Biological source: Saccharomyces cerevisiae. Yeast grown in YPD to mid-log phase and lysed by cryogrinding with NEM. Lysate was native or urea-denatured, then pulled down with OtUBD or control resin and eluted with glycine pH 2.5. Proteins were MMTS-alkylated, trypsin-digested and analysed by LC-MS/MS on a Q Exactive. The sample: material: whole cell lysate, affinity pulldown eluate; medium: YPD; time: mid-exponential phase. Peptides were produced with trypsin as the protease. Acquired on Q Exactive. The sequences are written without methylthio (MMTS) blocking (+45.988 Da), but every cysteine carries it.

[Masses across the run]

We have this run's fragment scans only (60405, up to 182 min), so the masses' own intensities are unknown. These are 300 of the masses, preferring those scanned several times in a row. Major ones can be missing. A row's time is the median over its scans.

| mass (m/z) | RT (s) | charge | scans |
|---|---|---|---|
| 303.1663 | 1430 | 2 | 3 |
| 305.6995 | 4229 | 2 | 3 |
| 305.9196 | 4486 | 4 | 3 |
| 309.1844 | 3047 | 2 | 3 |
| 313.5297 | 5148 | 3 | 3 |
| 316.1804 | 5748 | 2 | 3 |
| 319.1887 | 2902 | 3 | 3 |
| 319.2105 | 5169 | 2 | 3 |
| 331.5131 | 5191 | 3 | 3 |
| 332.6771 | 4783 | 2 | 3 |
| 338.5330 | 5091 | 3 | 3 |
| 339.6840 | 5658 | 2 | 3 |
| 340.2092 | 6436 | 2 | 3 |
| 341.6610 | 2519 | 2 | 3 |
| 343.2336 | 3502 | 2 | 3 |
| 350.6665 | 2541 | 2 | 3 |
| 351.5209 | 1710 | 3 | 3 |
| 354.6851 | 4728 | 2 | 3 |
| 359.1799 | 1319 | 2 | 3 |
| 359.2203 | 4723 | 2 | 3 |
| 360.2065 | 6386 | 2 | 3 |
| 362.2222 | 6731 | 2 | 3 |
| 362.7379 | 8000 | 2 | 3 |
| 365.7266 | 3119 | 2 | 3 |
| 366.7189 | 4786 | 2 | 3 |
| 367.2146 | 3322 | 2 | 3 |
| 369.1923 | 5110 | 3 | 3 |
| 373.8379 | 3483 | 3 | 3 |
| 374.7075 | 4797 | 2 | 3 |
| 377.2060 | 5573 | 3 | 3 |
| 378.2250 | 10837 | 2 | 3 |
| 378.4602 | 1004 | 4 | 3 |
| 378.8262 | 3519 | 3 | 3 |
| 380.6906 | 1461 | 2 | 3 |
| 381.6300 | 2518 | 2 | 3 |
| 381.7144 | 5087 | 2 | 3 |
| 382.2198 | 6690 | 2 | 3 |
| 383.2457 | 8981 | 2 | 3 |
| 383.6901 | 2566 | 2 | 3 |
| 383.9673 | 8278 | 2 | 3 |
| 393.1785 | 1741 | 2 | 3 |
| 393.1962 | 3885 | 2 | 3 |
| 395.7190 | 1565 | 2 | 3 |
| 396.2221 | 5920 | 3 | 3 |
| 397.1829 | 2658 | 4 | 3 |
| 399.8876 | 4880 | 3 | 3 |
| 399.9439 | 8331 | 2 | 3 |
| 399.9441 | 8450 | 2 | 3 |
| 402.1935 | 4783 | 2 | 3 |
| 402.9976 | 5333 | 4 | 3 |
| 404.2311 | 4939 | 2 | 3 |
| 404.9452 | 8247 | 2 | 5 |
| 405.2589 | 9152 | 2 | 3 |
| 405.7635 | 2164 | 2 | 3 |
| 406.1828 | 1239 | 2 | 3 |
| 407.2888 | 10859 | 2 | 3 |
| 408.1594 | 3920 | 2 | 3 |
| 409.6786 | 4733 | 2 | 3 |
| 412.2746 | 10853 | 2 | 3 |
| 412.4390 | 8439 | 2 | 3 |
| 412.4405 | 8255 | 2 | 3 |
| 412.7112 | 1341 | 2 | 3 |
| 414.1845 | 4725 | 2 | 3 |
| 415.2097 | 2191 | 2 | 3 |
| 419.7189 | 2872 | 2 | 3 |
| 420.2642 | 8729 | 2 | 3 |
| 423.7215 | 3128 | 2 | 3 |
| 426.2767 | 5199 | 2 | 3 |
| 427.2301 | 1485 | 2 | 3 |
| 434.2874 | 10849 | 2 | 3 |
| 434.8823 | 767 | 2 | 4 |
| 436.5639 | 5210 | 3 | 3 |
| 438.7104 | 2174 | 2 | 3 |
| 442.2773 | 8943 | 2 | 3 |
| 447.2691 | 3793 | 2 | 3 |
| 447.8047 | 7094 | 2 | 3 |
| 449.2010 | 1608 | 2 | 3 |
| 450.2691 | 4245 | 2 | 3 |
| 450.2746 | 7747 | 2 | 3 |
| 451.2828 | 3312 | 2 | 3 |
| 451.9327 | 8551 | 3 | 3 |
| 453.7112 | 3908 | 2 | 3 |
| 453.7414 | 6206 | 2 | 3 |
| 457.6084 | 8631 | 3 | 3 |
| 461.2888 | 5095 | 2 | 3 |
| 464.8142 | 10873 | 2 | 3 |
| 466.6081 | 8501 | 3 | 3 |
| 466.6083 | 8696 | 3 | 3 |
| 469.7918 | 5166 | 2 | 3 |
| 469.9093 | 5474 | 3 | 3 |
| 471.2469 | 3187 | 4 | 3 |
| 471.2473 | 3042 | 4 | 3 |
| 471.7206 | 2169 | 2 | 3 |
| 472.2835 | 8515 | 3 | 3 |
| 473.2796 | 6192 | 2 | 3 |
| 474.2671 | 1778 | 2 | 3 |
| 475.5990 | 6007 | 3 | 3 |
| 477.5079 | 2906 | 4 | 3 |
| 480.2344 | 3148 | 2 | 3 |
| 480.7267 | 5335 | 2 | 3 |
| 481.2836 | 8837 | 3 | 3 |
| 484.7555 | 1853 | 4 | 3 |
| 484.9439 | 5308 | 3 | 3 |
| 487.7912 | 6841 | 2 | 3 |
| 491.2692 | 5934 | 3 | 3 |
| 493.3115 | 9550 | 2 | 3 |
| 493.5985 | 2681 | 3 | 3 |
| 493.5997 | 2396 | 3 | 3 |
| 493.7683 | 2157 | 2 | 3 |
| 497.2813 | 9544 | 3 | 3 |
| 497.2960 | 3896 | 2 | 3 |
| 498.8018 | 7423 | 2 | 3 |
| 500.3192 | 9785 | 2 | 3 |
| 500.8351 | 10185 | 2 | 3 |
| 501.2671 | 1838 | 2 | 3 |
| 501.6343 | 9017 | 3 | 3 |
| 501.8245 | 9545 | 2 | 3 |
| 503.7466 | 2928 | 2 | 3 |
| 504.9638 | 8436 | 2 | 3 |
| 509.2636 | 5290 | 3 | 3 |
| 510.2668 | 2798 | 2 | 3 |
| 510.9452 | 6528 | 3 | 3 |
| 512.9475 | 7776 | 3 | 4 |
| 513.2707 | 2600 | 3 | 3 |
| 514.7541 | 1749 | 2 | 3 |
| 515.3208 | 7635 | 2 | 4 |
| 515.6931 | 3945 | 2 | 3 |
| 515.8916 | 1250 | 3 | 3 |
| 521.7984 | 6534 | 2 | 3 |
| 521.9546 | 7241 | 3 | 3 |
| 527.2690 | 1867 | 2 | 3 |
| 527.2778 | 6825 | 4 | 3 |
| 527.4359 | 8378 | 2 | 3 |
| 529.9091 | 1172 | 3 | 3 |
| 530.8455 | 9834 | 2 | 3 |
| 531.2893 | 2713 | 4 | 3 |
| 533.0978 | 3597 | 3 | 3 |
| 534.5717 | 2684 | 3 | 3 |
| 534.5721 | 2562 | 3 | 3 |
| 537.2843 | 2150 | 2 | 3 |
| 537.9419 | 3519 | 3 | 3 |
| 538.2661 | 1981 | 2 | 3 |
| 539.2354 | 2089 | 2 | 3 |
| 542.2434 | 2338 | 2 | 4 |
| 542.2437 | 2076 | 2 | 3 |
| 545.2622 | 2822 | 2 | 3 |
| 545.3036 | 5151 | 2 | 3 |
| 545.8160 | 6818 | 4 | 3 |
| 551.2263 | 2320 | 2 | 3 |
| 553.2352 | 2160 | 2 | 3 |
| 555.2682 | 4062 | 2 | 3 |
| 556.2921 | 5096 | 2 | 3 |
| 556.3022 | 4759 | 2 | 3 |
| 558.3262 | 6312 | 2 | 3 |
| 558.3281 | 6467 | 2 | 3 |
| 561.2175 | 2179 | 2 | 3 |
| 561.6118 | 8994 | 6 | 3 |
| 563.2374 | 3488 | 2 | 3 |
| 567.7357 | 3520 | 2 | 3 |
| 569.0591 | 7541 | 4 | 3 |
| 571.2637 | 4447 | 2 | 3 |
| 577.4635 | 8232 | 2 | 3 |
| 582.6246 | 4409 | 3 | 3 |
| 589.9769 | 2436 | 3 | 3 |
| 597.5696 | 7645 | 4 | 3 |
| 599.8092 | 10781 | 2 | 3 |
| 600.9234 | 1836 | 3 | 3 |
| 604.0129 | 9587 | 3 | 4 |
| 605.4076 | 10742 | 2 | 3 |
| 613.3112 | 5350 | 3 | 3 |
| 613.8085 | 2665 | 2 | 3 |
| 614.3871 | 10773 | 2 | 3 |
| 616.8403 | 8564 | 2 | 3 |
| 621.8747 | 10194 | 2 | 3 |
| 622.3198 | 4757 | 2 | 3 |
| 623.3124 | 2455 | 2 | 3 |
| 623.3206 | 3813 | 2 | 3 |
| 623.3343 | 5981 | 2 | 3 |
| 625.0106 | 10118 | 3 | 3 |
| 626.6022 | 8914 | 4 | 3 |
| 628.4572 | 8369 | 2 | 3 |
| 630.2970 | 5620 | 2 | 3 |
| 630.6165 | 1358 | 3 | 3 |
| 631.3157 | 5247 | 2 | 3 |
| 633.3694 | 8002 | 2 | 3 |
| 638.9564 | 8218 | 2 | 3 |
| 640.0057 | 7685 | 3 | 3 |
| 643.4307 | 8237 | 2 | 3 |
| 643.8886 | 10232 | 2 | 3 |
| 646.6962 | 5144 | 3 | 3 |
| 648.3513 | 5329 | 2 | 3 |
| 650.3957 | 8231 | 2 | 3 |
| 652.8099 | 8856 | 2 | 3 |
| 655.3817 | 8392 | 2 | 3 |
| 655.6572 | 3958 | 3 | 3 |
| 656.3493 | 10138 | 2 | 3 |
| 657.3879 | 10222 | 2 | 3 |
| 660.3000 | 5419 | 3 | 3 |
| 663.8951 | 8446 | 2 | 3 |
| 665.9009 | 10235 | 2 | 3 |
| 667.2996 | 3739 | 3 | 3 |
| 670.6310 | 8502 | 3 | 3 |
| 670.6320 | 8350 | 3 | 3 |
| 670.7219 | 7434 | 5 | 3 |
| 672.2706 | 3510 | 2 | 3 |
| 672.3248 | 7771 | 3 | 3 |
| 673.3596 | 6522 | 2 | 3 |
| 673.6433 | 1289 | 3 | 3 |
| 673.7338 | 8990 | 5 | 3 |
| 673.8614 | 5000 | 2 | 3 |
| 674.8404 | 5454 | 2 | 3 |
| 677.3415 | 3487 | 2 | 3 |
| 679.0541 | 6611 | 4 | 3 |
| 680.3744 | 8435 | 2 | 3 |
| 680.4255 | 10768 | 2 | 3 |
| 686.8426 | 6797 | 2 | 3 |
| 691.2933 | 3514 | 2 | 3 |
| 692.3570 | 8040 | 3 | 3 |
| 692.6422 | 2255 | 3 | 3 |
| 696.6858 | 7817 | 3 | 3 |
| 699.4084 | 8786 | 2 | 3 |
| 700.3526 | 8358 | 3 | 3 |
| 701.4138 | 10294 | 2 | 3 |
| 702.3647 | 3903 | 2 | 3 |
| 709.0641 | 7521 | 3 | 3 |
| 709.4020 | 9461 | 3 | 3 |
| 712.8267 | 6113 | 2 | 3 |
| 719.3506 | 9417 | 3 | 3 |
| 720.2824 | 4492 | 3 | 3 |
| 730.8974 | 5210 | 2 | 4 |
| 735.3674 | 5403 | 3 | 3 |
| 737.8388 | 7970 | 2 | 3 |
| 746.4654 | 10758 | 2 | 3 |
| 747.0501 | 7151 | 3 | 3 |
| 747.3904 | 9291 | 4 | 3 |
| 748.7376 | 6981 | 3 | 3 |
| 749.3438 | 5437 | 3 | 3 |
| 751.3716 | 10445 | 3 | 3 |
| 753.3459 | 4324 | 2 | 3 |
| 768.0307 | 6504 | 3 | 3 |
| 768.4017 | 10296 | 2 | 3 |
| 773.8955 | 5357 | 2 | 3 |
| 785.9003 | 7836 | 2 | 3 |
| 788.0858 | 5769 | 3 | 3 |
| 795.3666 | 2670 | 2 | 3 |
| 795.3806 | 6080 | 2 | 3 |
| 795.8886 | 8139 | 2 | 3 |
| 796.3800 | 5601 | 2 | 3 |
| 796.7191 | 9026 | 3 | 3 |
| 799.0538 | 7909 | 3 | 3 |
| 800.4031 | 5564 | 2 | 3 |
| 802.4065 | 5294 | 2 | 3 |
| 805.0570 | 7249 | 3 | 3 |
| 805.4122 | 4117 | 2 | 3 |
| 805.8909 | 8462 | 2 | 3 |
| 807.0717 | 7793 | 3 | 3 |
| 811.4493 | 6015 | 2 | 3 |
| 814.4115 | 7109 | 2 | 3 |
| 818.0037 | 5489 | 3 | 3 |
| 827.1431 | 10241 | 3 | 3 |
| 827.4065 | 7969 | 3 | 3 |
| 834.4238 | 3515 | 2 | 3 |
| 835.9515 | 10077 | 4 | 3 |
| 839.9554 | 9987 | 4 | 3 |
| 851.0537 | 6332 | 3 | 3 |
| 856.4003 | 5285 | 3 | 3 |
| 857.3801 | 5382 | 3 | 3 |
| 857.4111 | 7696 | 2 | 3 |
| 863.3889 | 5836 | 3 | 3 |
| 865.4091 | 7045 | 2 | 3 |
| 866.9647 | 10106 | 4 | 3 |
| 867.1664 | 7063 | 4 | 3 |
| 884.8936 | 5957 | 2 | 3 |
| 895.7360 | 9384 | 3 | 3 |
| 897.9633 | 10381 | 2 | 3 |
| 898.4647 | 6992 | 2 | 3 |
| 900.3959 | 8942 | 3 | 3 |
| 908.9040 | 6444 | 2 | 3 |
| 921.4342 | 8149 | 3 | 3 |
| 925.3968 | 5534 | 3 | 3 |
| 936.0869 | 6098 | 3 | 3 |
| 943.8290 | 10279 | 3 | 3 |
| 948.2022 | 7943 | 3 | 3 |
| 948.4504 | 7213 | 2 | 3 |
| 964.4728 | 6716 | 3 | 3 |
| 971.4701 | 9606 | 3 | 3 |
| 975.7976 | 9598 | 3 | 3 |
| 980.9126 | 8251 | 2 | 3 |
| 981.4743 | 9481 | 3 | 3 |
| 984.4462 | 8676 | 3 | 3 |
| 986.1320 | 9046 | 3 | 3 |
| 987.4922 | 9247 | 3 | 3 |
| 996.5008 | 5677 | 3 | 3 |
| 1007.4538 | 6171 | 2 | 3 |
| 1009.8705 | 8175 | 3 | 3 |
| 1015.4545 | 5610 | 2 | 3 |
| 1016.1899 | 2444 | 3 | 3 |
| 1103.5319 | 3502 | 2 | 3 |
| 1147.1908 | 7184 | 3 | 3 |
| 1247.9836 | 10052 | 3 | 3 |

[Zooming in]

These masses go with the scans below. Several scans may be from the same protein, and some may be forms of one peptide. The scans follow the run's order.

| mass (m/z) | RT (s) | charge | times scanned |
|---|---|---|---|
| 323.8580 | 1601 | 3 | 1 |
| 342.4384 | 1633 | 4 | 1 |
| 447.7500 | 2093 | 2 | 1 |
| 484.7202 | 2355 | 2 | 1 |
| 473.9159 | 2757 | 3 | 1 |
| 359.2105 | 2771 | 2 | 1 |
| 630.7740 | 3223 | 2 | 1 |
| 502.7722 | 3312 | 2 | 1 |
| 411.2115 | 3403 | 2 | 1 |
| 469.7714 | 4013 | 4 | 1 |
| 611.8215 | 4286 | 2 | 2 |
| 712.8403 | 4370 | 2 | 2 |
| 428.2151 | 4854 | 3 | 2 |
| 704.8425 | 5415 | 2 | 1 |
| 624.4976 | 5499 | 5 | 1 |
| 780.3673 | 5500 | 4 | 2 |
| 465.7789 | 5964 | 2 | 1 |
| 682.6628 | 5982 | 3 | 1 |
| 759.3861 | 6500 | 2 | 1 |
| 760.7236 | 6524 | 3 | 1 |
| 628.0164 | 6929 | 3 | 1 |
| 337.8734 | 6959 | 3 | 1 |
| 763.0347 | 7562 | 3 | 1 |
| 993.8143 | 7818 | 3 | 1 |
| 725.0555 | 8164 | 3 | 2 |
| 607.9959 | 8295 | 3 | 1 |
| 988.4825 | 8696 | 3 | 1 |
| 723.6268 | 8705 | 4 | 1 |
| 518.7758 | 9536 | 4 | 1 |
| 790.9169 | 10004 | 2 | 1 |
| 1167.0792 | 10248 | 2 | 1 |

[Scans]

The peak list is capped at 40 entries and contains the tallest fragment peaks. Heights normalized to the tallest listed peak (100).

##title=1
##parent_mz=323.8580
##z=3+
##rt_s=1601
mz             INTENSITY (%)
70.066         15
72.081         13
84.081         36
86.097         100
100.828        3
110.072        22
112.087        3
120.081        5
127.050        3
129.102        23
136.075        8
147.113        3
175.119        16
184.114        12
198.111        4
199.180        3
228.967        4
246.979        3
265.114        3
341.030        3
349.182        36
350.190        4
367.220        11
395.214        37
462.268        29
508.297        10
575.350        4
Peak annotations: Imm-L/I 86.097 | Imm-H 110.072 | Imm-R-NH3 112.087 | y1 175.119 | b3 2+ 198.111 | y3 349.182 | a3 367.220 | b3 395.214 | y4 462.268 | b4 508.297 | y5 575.350
Proposed peptide: RTHLISSR, secure

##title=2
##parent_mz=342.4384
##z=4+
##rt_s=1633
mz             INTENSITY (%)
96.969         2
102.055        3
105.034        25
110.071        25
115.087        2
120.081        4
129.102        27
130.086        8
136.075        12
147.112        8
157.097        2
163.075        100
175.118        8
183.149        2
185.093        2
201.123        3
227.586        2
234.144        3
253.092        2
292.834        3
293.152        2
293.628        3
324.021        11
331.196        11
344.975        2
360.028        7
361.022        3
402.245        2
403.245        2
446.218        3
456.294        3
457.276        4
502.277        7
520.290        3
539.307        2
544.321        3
Peak annotations: Imm-E 102.055 | Imm-H 110.071 | y1-H2O 129.102 | y1-NH3 130.086 | y1 147.112 | y3-H2O 2+ 157.097 | y2 234.144 | y3 331.196 | y4 446.218
Proposed peptide: KVKEEGLHDPSK, favoured

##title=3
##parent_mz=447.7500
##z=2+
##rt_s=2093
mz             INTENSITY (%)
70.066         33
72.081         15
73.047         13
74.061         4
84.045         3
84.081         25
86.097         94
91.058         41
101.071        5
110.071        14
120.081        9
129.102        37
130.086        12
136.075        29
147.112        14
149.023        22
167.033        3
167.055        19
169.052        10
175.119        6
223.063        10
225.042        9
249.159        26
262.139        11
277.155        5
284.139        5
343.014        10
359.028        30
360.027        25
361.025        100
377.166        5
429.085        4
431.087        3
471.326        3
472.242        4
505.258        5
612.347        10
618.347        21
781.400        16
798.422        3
Peak annotations: Imm-K-NH3 84.081 | Imm-L/I 86.097 | y1-H2O 129.102 | y1-NH3 130.086 | Imm-Y 136.075 | y1 147.112 | a2 249.159 | y2 262.139 | b2 277.155 | y3 377.166 | internal-IKDD 472.242 | y4 505.258 | y5 618.347 | y6 781.400
Proposed peptide: IYIKDDK, secure

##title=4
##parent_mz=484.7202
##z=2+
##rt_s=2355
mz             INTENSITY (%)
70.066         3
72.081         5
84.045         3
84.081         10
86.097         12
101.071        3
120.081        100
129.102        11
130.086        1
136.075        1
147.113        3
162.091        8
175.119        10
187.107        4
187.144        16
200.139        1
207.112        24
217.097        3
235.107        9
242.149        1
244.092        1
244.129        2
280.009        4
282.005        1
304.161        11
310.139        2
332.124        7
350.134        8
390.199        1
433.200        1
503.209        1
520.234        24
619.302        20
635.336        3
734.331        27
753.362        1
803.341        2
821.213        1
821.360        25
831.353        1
Peak annotations: Imm-V 72.081 | Imm-E-H2O 84.045 | Imm-F 120.081 | y1 175.119 | internal-VS 187.107 | a2 207.112 | b2-H2O 217.097 | b2 235.107 | y2 304.161 | b3-H2O 332.124 | b3 350.134 | y3 433.200 | y4-NH3 503.209 | y4 520.234 | y5 619.302 | y6 734.331 | y7 821.360
Proposed peptide: FSDVSEER, secure

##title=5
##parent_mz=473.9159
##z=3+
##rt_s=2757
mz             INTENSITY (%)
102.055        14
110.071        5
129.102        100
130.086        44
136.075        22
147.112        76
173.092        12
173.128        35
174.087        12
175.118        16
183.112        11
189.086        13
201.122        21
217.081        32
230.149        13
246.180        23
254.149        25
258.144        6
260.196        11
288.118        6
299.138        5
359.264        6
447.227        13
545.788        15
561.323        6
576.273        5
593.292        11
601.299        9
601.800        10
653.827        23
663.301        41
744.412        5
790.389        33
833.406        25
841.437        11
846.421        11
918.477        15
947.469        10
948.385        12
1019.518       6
Peak annotations: Imm-E 102.055 | y1-H2O 129.102 | y1-NH3 130.086 | y1 147.112 | internal-AT 173.092 | a2 173.128 | b2-H2O 183.112 | internal-SE-CO 189.086 | b2 201.122 | internal-SE 217.081 | internal-TK 230.149 | y2 246.180 | internal-SEA 288.118 | y3 359.264 | y10 2+ 545.788 | y5 561.323 | y11-H2O 2+ 601.299 | y11-NH3 2+ 601.800 | y12 2+ 653.827 | y7 790.389 | y8 918.477 | y9 1019.518
Proposed peptide: LSEATKNDSDLVK, secure

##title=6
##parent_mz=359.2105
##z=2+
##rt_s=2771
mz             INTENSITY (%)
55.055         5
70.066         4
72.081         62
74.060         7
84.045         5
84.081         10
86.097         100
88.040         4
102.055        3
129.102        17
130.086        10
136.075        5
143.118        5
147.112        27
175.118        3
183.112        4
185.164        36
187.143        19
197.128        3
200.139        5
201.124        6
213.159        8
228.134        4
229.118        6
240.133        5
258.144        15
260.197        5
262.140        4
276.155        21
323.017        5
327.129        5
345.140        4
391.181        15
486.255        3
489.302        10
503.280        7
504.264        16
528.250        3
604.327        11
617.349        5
Peak annotations: Imm-K-NH3 84.081 | Imm-L/I 86.097 | Imm-D 88.040 | y1-H2O 129.102 | y1-NH3 130.086 | y1 147.112 | a2 201.124 | b2 229.118 | y2 260.197 | internal-DASA 345.140 | y5 489.302 | y6 604.327
Proposed peptide: LDASAIK, probable

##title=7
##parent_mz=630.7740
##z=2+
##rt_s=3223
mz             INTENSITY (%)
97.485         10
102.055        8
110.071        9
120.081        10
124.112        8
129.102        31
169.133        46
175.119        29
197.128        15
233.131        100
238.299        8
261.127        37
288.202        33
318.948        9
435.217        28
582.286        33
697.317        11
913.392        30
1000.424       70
Peak annotations: Imm-E 102.055 | Imm-F 120.081 | y1-H2O 129.102 | b2-CH4SO 197.128 | a2 233.131 | b2 261.127 | y5 435.217 | y6 582.286 | y7 697.317 | y9 913.392 | y10 1000.424
Proposed peptide: M[Oxidation]LSSEDFGSSGK, probable

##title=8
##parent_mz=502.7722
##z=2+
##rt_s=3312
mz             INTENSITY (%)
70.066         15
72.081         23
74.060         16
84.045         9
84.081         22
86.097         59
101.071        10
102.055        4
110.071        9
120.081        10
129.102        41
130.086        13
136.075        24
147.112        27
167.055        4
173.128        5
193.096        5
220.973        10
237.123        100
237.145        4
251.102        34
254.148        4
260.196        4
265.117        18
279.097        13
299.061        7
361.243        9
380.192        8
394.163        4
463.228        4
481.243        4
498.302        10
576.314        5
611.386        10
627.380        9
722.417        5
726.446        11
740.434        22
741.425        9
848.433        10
Peak annotations: a1 74.060 | Imm-E-H2O 84.045 | Imm-K-NH3 84.081 | Imm-L/I 86.097 | Imm-E 102.055 | Imm-H 110.071 | y1-H2O 129.102 | y1-NH3 130.086 | Imm-Y 136.075 | y1 147.112 | a2 237.123 | y2 260.196 | b2 265.117 | y3 361.243 | internal-EIH 380.192 | b3 394.163 | y4 498.302 | y5 611.386 | y6-H2O 722.417 | y6 740.434
Proposed peptide: TYEIHTLK, secure

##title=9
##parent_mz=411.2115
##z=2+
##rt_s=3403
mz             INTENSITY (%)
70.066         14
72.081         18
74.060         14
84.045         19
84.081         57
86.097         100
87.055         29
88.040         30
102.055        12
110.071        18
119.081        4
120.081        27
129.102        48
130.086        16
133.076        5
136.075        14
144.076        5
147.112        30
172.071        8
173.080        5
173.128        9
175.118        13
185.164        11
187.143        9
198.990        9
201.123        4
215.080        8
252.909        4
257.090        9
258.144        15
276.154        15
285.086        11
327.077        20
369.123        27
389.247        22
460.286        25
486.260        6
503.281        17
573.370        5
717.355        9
Peak annotations: Imm-E-H2O 84.045 | Imm-K-NH3 84.081 | Imm-L/I 86.097 | a1 87.055 | Imm-E 102.055 | Imm-F 120.081 | y1-H2O 129.102 | y1-NH3 130.086 | a2 144.076 | y1 147.112 | b2 172.071 | y2-H2O 258.144 | y2 276.154 | y4 503.281
Proposed peptide: NGFNIEK, secure

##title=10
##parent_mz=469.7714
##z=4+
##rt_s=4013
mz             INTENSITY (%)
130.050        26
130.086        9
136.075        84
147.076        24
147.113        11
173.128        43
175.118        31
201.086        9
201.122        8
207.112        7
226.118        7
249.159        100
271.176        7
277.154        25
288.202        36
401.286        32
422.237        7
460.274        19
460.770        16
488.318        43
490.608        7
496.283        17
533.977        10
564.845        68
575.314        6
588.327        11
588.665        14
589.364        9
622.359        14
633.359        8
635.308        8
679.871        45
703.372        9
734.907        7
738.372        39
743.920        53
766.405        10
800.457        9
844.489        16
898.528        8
Peak annotations: Imm-Y 136.075 | internal-SL-CO 173.128 | y1 175.118 | internal-SL 201.122 | a2 249.159 | y2-NH3 271.176 | b2 277.154 | y2 288.202 | y3 401.286 | y4 488.318 | y13 3+ 496.283 | y14 3+ 533.977 | y10 2+ 564.845 | y15 3+ 588.327 | y15 3+ M+1 588.665 | y5 589.364 | y11 2+ 622.359 | b5 633.359 | y12 2+ 679.871 | y13-H2O 2+ 734.907 | y13 2+ 743.920 | y14 2+ 800.457 | y8 844.489
Proposed peptide: IYIKDDKRPASTSLLR, secure

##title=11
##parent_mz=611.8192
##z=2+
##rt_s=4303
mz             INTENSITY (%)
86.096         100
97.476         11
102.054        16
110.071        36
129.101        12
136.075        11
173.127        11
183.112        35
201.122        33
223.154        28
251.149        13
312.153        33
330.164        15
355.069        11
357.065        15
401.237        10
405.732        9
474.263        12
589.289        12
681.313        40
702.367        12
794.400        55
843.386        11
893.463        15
Peak annotations: Imm-L/I 86.096 | Imm-E 102.054 | y1-H2O 129.101 | Imm-Y 136.075 | a2 173.127 | b2-H2O 183.112 | b2 201.122 | b3-H2O 312.153 | b3 330.164 | y6 681.313 | y7 794.400 | y8 893.463
Proposed peptide: LSEVIANDYAK, probable

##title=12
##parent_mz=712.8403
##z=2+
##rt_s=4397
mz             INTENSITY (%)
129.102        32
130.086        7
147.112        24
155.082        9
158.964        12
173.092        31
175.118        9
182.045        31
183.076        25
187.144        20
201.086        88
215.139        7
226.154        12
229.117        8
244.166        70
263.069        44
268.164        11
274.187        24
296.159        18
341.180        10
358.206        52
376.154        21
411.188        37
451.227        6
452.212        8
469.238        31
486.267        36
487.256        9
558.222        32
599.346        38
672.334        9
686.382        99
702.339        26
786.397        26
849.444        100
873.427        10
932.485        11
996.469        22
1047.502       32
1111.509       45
Peak annotations: y1-H2O 129.102 | y1-NH3 130.086 | y1 147.112 | a2 173.092 | b2-H2O 183.076 | b2 201.086 | y2-H2O 226.154 | internal-ID 229.117 | y2 244.166 | internal-DM[Oxidation] 263.069 | b3-H2O 296.159 | y3-NH3 341.180 | y3 358.206 | internal-IDM[Oxidation] 376.154 | b4-H2O 411.188 | y4-NH3 469.238 | y4 486.267 | b5-H2O 558.222 | y5 599.346 | y6 686.382 | y7 849.444 | y8-CH4SO 932.485 | y8 996.469 | y9-CH4SO 1047.502 | y9 1111.509
Proposed peptide: EAIDM[Oxidation]YSIQNPK, secure

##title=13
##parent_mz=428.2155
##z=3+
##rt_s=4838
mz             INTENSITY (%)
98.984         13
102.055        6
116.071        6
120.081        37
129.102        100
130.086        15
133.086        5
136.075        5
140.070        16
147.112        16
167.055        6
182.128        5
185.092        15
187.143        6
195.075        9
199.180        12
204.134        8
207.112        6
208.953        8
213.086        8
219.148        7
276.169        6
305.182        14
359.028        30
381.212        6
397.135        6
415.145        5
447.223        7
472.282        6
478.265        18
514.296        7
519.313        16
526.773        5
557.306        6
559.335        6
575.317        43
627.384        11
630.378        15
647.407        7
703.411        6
Peak annotations: a1 102.055 | Imm-F 120.081 | y1-H2O 129.102 | y1-NH3 130.086 | y1 147.112 | b2-H2O 213.086 | y2-H2O 276.169 | y3 381.212 | b4-H2O 415.145 | y4 478.265 | y9 2+ 526.773 | y5-H2O 557.306 | y5 575.317 | y6 703.411
Proposed peptide: ETDSFKPPSFK, secure

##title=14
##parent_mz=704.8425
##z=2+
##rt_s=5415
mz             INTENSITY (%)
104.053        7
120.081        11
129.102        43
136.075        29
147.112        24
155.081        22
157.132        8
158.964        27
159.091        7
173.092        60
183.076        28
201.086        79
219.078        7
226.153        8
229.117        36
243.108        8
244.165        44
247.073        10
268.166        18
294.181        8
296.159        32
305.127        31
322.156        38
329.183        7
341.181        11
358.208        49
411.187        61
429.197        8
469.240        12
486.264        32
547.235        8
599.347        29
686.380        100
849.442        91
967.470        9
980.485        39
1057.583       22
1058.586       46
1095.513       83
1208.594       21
Relative to scan 12, the neutral mass is about 16.00 Da lighter. The peaks in common include scan 12's b2, y1, y2, y3, y4, y5, y6 and y7. Moved by the same mass: scan 12's y8 to 980.485, y9 to 1095.513.
Peak annotations: Imm-M 104.053 | y1-H2O 129.102 | Imm-Y 136.075 | y1 147.112 | a2 173.092 | b2-H2O 183.076 | b2 201.086 | internal-DM-CO 219.078 | y2-H2O 226.153 | internal-ID 229.117 | internal-QN 243.108 | y2 244.165 | internal-DM 247.073 | b3-H2O 296.159 | internal-SIQ 329.183 | y3-NH3 341.181 | y3 358.208 | b4-H2O 411.187 | b4 429.197 | y4-NH3 469.240 | y4 486.264 | y5 599.347 | y6 686.380 | y7 849.442 | y8 980.485 | y9 1095.513 | y10 1208.594
Proposed peptide: EAIDMYSIQNPK, secure

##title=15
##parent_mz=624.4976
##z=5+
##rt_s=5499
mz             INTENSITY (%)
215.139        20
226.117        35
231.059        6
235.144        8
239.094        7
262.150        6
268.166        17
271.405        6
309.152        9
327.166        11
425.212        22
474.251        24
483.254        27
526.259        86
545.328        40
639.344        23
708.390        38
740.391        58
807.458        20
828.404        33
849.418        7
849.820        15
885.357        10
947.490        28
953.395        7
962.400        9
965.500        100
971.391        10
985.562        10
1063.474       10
Peak annotations: internal-TI 215.139 | internal-PQ 226.117 | internal-DD 231.059 | y2 262.150 | internal-PQT-H2O 309.152 | internal-PQT 327.166 | y3 425.212 | y8-H2O 2+ 474.251 | y8 2+ 483.254 | y4 526.259 | y5 639.344 | y6 740.391 | b16 2+ 885.357 | y8-H2O 947.490 | b18-H2O 2+ 962.400 | y8 965.500
Proposed peptide: DSNKPHKDSTDQDDDAATIVPQTLTYSR, probable

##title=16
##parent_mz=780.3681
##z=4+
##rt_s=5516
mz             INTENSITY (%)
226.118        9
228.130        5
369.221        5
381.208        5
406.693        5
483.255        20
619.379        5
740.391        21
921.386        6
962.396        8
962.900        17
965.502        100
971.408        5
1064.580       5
Same neutral mass as scan 15, in a different charge state and at about the same time. The peaks in common include scan 15's y6, y8 and y8 2+.
Peak annotations: internal-PQ 226.118 | y8 2+ 483.255 | y6 740.391 | b18-H2O 2+ 962.396 | b18-H2O 2+ M+1 962.900 | y8 965.502 | b18 2+ 971.408 | y9 1064.580
Proposed peptide: DSNKPHKDSTDQDDDAATIVPQTLTYSR, uncertain

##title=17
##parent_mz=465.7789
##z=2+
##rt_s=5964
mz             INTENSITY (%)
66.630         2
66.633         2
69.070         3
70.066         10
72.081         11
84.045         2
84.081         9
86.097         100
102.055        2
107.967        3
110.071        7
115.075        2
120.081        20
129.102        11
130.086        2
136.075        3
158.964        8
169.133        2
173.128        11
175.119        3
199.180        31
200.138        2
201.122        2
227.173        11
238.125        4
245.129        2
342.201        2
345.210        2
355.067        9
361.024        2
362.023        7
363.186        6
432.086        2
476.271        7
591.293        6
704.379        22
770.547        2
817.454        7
Peak annotations: Imm-E-H2O 84.045 | Imm-K-NH3 84.081 | Imm-L/I 86.097 | Imm-E 102.055 | y1-H2O 129.102 | y1-NH3 130.086 | internal-LS-CO 173.128 | a2 199.180 | internal-LS 201.122 | b2 227.173 | internal-LLD 342.201 | y3 363.186 | y4 476.271 | y5 591.293 | y6 704.379 | y7 817.454
Proposed peptide: ILLDLSEK, secure

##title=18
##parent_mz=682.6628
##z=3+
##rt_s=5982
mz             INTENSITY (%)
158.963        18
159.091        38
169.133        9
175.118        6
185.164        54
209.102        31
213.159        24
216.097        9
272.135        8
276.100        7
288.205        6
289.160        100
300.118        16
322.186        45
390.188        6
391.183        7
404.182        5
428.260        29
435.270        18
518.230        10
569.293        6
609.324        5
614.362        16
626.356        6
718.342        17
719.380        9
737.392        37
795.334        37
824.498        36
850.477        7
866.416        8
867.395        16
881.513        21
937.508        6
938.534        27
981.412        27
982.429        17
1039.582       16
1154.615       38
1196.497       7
Peak annotations: Imm-W 159.091 | y1 175.118 | b2 209.102 | internal-SQ 216.097 | y2-NH3 272.135 | y2 289.160 | b3 322.186 | y3 404.182 | b4 435.270 | y4 518.230 | b6 609.324 | b7-H2O 719.380 | b7 737.392 | y6 795.334 | b8 850.477 | b9 937.508 | y7 981.412 | y9 1196.497
Proposed peptide: AHLISSQLSQWNYNN[Deamidated]NR, secure

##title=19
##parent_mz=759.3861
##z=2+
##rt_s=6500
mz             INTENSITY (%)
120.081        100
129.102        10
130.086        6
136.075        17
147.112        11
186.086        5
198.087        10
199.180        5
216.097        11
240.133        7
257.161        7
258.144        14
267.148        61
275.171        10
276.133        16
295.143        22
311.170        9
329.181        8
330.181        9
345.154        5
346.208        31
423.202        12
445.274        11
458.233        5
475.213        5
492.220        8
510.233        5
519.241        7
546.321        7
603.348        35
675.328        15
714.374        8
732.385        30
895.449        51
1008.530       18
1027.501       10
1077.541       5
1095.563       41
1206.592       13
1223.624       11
Peak annotations: Imm-F 120.081 | y1-H2O 129.102 | y1-NH3 130.086 | Imm-Y 136.075 | y1 147.112 | internal-QS-H2O 198.087 | internal-QS 216.097 | y2-H2O 257.161 | y2-NH3 258.144 | a2 267.148 | y2 275.171 | internal-FQ 276.133 | b2 295.143 | y3-NH3 329.181 | y3 346.208 | b3 423.202 | y4 445.274 | b4-H2O 492.220 | b4 510.233 | y5 546.321 | y6 603.348 | y7-H2O 714.374 | y7 732.385 | y8 895.449 | y9 1008.530 | y10-H2O 1077.541 | y10 1095.563 | y11-NH3 1206.592 | y11 1223.624
Proposed peptide: FFQSLYEGTVAQK, secure

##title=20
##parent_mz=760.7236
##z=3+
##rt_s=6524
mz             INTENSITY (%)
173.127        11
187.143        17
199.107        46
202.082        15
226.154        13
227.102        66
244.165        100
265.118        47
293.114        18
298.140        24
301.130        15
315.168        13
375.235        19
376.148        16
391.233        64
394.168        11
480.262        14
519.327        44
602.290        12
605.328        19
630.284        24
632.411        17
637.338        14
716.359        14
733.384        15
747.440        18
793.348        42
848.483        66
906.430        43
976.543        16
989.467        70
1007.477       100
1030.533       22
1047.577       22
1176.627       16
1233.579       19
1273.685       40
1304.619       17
Peak annotations: internal-TP 199.107 | y2-H2O 226.154 | internal-PE 227.102 | y2 244.165 | a2 265.118 | b2 293.114 | internal-PEA 298.140 | internal-HY 301.130 | b3-H2O 376.148 | y3 391.233 | b3 394.168 | y8-NH3 2+ 480.262 | y4 519.327 | a5 602.290 | b5 630.284 | y5 632.411 | y11 2+ 637.338 | y6 747.440 | b6 793.348 | y7 848.483 | b7 906.430 | y8 976.543 | b8-H2O 989.467 | b8 1007.477 | y9 1047.577 | y10 1176.627 | b10 1233.579 | y11 1273.685 | b11 1304.619
Proposed peptide: YETVHYLTPEAQTDIKFPK, secure

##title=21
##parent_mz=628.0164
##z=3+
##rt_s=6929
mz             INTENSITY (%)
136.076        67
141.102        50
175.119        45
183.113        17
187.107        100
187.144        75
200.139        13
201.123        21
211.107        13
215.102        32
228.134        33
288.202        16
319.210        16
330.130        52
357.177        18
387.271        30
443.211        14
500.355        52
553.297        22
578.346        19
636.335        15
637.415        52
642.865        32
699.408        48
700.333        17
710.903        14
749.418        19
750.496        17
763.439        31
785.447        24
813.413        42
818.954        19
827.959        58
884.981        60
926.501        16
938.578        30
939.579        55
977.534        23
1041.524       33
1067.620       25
Peak annotations: y1 175.119 | a2 200.139 | b2-NH3 211.107 | b2 228.134 | b3 357.177 | y10 2+ 578.346 | y11 2+ 642.865 | y12 2+ 699.408 | y13 2+ 763.439 | y7 785.447 | b14 2+ 818.954 | y14 2+ 827.959 | y15 2+ 884.981
Proposed peptide: INEQLETLRPEILSAR, secure
Probably mixed in: DVDILM[Oxidation]GTFTK [z=2] - b2 215.102 | b3 330.130 | b4 443.211 | y5 553.297 | y6 700.333 | y7 813.413 | y8 926.501 | y9 1041.524

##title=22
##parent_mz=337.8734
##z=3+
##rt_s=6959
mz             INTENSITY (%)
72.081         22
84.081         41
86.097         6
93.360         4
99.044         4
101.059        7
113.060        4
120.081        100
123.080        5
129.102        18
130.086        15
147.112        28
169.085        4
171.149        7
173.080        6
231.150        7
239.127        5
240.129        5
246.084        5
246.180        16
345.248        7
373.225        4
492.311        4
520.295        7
Peak annotations: Imm-V 72.081 | Imm-K-NH3 84.081 | Imm-L/I 86.097 | Imm-F 120.081 | y1-H2O 129.102 | y1-NH3 130.086 | y1 147.112 | y2 246.180 | y3 345.248 | b3 373.225 | y4 492.311 | b4 520.295
Proposed peptide: KLMFFVVK, secure

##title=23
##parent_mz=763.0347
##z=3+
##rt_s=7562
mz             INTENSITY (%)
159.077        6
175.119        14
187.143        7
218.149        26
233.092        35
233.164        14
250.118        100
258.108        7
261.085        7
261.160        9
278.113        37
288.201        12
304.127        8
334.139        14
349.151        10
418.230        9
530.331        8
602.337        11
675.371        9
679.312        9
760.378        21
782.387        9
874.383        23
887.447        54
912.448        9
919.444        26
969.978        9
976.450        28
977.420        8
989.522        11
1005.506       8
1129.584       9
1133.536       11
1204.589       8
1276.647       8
Peak annotations: internal-SA 159.077 | y2 218.149 | internal-FI-CO 233.164 | a2 250.118 | b2-NH3 261.085 | internal-FI 261.160 | b2 278.113 | internal-ADF 334.139 | b3 349.151 | y4 418.230 | y7 675.371 | y15 2+ 782.387 | y9 887.447 | y18 2+ 969.978 | y19 2+ 1005.506 | y11 1129.584 | y12 1276.647
Proposed peptide: NYADFISAEFNKPDGTVAEAK, secure

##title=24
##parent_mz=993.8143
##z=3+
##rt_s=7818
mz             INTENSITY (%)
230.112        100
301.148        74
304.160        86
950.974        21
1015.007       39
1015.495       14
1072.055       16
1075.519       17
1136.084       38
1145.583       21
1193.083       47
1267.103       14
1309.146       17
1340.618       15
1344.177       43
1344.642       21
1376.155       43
Peak annotations: b2 230.112 | b3 301.148 | y2 304.160 | y16 2+ 950.974 | y17 2+ 1015.007 | y10 1145.583 | y20 2+ 1193.083
Proposed peptide: TQAFM[Oxidation]DQLQEENNIRPIFIAANDER, probable

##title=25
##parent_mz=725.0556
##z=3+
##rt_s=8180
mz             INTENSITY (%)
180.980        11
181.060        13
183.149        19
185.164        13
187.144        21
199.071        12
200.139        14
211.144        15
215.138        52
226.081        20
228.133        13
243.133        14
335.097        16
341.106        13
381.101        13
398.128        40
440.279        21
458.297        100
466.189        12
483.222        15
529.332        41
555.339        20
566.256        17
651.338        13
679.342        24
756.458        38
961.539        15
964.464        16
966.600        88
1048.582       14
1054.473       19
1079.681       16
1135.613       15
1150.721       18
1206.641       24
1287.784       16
Peak annotations: internal-IP-CO 183.149 | internal-TL-CO 187.144 | internal-LN-CO 200.139 | internal-IP 211.144 | internal-TL 215.138 | b2-H2O 226.081 | internal-LN 228.133 | internal-IE 243.133 | b3-H2O 341.106 | b4-H2O 398.128 | y4 458.297 | y5 529.332 | y7 756.458 | y9 966.600 | y10 1079.681 | y11 1150.721 | y12 1287.784
Proposed peptide: ENDGIEEVHAIPLNIAPTLK, probable

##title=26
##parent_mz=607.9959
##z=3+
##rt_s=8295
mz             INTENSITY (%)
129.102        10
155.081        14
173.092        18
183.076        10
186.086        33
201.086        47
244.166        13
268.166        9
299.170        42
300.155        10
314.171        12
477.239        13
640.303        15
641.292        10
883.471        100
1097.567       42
Peak annotations: y1-H2O 129.102 | a2 173.092 | b2-H2O 183.076 | internal-NA 186.086 | b2 201.086 | y2 244.166 | internal-LNA 299.170 | internal-ALD 300.155 | b3 314.171 | y7 883.471 | y9 1097.567
Proposed peptide: EALLNALDVPLHEYPK, probable

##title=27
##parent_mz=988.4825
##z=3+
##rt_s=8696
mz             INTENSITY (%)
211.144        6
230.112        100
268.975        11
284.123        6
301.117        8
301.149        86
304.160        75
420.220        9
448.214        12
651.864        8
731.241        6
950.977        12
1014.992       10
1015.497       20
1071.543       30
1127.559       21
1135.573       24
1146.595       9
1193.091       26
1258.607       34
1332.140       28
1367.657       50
Against scan 24, this peptide measures about 16.00 Da lighter. Shared peaks include that scan's b2, b3, y2, y16 2+ and y20 2+.
Peak annotations: internal-PI 211.144 | b2 230.112 | b3-NH3 284.123 | b3 301.149 | y2 304.160 | a4 420.220 | b4 448.214 | y16 2+ 950.977 | b17 2+ 1014.992 | b17 2+ M+1 1015.497 | y18 2+ 1071.543 | y19 2+ 1135.573 | y20 2+ 1193.091 | y21 2+ 1258.607 | y22 2+ 1332.140 | y23 2+ 1367.657
Proposed peptide: TQAFMDQLQEENNIRPIFIAANDER, probable

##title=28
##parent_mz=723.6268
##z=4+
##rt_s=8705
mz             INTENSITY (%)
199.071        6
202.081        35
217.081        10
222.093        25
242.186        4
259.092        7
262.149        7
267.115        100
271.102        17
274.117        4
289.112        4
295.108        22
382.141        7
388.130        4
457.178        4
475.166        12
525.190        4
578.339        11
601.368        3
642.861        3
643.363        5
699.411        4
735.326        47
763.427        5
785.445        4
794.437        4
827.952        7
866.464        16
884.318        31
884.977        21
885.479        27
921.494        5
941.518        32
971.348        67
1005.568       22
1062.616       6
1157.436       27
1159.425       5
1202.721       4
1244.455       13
Against scan 21, the neutral mass is about 1009.45 Da heavier. Recurring here: scan 21's y7, y10 2+, y11 2+, y12 2+, y13 2+, y14 2+ and y15 2+.
Peak annotations: internal-SE-H2O 199.071 | internal-SE 217.081 | internal-IK 242.186 | internal-EE 259.092 | a2 267.115 | b2 295.108 | b3 382.141 | internal-EEE 388.130 | internal-SEEE 475.166 | y10 2+ 578.339 | y11 2+ 642.861 | y11 2+ M+1 643.363 | y12 2+ 699.411 | y13 2+ 763.427 | y7 785.445 | y20 3+ 794.437 | y14 2+ 827.952 | y22 3+ 866.464 | y15 2+ 884.977 | y15 2+ M+1 885.479 | y16 2+ 941.518 | y17 2+ 1005.568
Proposed peptide: MYSEEEIKINEQLETLRPEILSAR, secure

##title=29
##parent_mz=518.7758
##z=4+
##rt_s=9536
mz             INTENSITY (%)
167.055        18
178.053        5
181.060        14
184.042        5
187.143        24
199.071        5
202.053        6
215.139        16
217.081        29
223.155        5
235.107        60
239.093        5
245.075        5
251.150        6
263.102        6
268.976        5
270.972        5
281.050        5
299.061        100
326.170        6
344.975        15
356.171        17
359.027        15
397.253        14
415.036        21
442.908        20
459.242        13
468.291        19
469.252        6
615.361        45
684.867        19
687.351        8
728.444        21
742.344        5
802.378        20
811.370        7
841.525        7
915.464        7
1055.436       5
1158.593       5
Peak annotations: a2 235.107 | b2 263.102 | internal-PLD 326.170 | y3 459.242 | y11 2+ 684.867 | y5 687.351 | y6 802.378 | y7 915.464 | y9 1158.593
Proposed peptide: DFTLLNPLDKIDLDFHR, probable

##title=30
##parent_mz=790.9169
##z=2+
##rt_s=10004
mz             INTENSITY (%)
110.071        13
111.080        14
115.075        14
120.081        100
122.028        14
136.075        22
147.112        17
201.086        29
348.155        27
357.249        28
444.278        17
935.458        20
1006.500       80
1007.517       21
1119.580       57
Peak annotations: Imm-F 120.081 | y1 147.112 | b2 201.086 | b3 348.155 | y3 357.249 | y4 444.278 | y8 935.458 | y9 1006.500 | y10 1119.580
Proposed peptide: EAFLLALCQTSPLK with an M+1 precursor, secure

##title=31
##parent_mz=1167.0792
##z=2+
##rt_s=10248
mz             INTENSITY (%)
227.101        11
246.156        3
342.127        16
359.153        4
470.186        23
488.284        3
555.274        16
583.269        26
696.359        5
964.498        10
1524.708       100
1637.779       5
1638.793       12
Peak annotations: internal-PE 227.101 | y2 246.156 | internal-PED 342.127 | internal-PEDQ 470.186 | y4 488.284 | internal-PEDQL 583.269 | b6 696.359 | y8 964.498 | y13 1524.708 | y14 1637.779
Proposed peptide: LLPEDQLPCTNVFSEILEAR, probable

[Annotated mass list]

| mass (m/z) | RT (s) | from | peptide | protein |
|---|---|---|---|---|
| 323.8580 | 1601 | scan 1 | RTHLISSR | MSH2 |
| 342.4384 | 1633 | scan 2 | KVKEEGLHDPSK (uncertain) | MSH2, if the peptide is right |
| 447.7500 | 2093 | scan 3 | IYIKDDK | FZO1 |
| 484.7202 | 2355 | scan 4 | FSDVSEER | MSH2 |
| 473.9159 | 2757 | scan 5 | LSEATKNDSDLVK | LAC1 |
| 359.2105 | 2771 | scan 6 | LDASAIK | MSH2 |
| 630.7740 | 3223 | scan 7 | M[Oxidation]LSSEDFGSSGK | BAP2 |
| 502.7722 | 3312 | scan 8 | TYEIHTLK | FZO1 |
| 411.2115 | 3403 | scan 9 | NGFNIEK | FZO1 |
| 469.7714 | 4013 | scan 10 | IYIKDDKRPASTSLLR | FZO1 |
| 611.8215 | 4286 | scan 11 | LSEVIANDYAK | COG4 |
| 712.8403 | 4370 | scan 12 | EAIDM[Oxidation]YSIQNPK | FZO1 |
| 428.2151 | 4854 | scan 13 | ETDSFKPPSFK | DRE2 |
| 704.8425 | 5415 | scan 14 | EAIDMYSIQNPK | FZO1 |
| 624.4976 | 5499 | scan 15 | DSNKPHKDSTDQDDDAATIVPQTLTYSR | FZO1 |
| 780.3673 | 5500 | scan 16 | DSNKPHKDSTDQDDDAATIVPQTLTYSR (uncertain) | FZO1, if the peptide is right |
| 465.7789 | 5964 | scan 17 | ILLDLSEK | YLL032C |
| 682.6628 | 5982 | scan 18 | AHLISSQLSQWNYNN[Deamidated]NR | FZO1 |
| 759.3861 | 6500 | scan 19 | FFQSLYEGTVAQK | FZO1 |
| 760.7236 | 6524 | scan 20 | YETVHYLTPEAQTDIKFPK | DRE2 |
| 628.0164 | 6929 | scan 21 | INEQLETLRPEILSAR | FZO1 |
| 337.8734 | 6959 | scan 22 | KLMFFVVK | FZO1 |
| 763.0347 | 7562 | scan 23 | NYADFISAEFNKPDGTVAEAK | MSC6 |
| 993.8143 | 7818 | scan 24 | TQAFM[Oxidation]DQLQEENNIRPIFIAANDER | FZO1 |
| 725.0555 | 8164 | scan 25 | ENDGIEEVHAIPLNIAPTLK | FZO1 |
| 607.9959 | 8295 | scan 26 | EALLNALDVPLHEYPK | FZO1 |
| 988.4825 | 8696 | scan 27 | TQAFMDQLQEENNIRPIFIAANDER | FZO1 |
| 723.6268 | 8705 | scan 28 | MYSEEEIKINEQLETLRPEILSAR | FZO1 |
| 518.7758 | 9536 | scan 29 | DFTLLNPLDKIDLDFHR | BAP2 |
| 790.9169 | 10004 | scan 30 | EAFLLALCQTSPLK with an M+1 precursor | MSC6 |
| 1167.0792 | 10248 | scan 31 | LLPEDQLPCTNVFSEILEAR | FZO1 |

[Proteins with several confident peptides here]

- Scans 1, 4 and 6: 3 peptides of DNA mismatch repair protein MSH2 (MSH2, P25847). These scans cover residues 10-17, 297-303 and 650-657 of its 964 residues. Scan 2 may belong here too.
- Scans 3, 8, 9, 10, 12, 14, 15, 18, 19, 21, 22, 24, 25, 26, 27, 28 and 31: 15 peptides of Mitofusin FZO1 (FZO1, P38297). These scans cover residues 10-37, 80-96, 106-130, 152-158, 212-271, 288-303, 363-370, 489-512, 539-554 and 832-844 of its 855 residues. Scan 16 may belong here too.
- Scans 7 and 29: 2 peptides of Leu/Val/Ile amino-acid permease (BAP2, P38084). These scans cover residues 1-12 and 560-576 of its 609 residues.
- Scans 13 and 20: 2 peptides of Fe-S cluster assembly protein DRE2 (DRE2, P36152). These scans cover residues 57-75 and 178-188 of its 348 residues.
- Scans 23 and 30: 2 peptides of Meiotic sister-chromatid recombination protein 6, mitochondrial (MSC6, Q08818). These scans cover residues 410-423 and 547-567 of its 692 residues.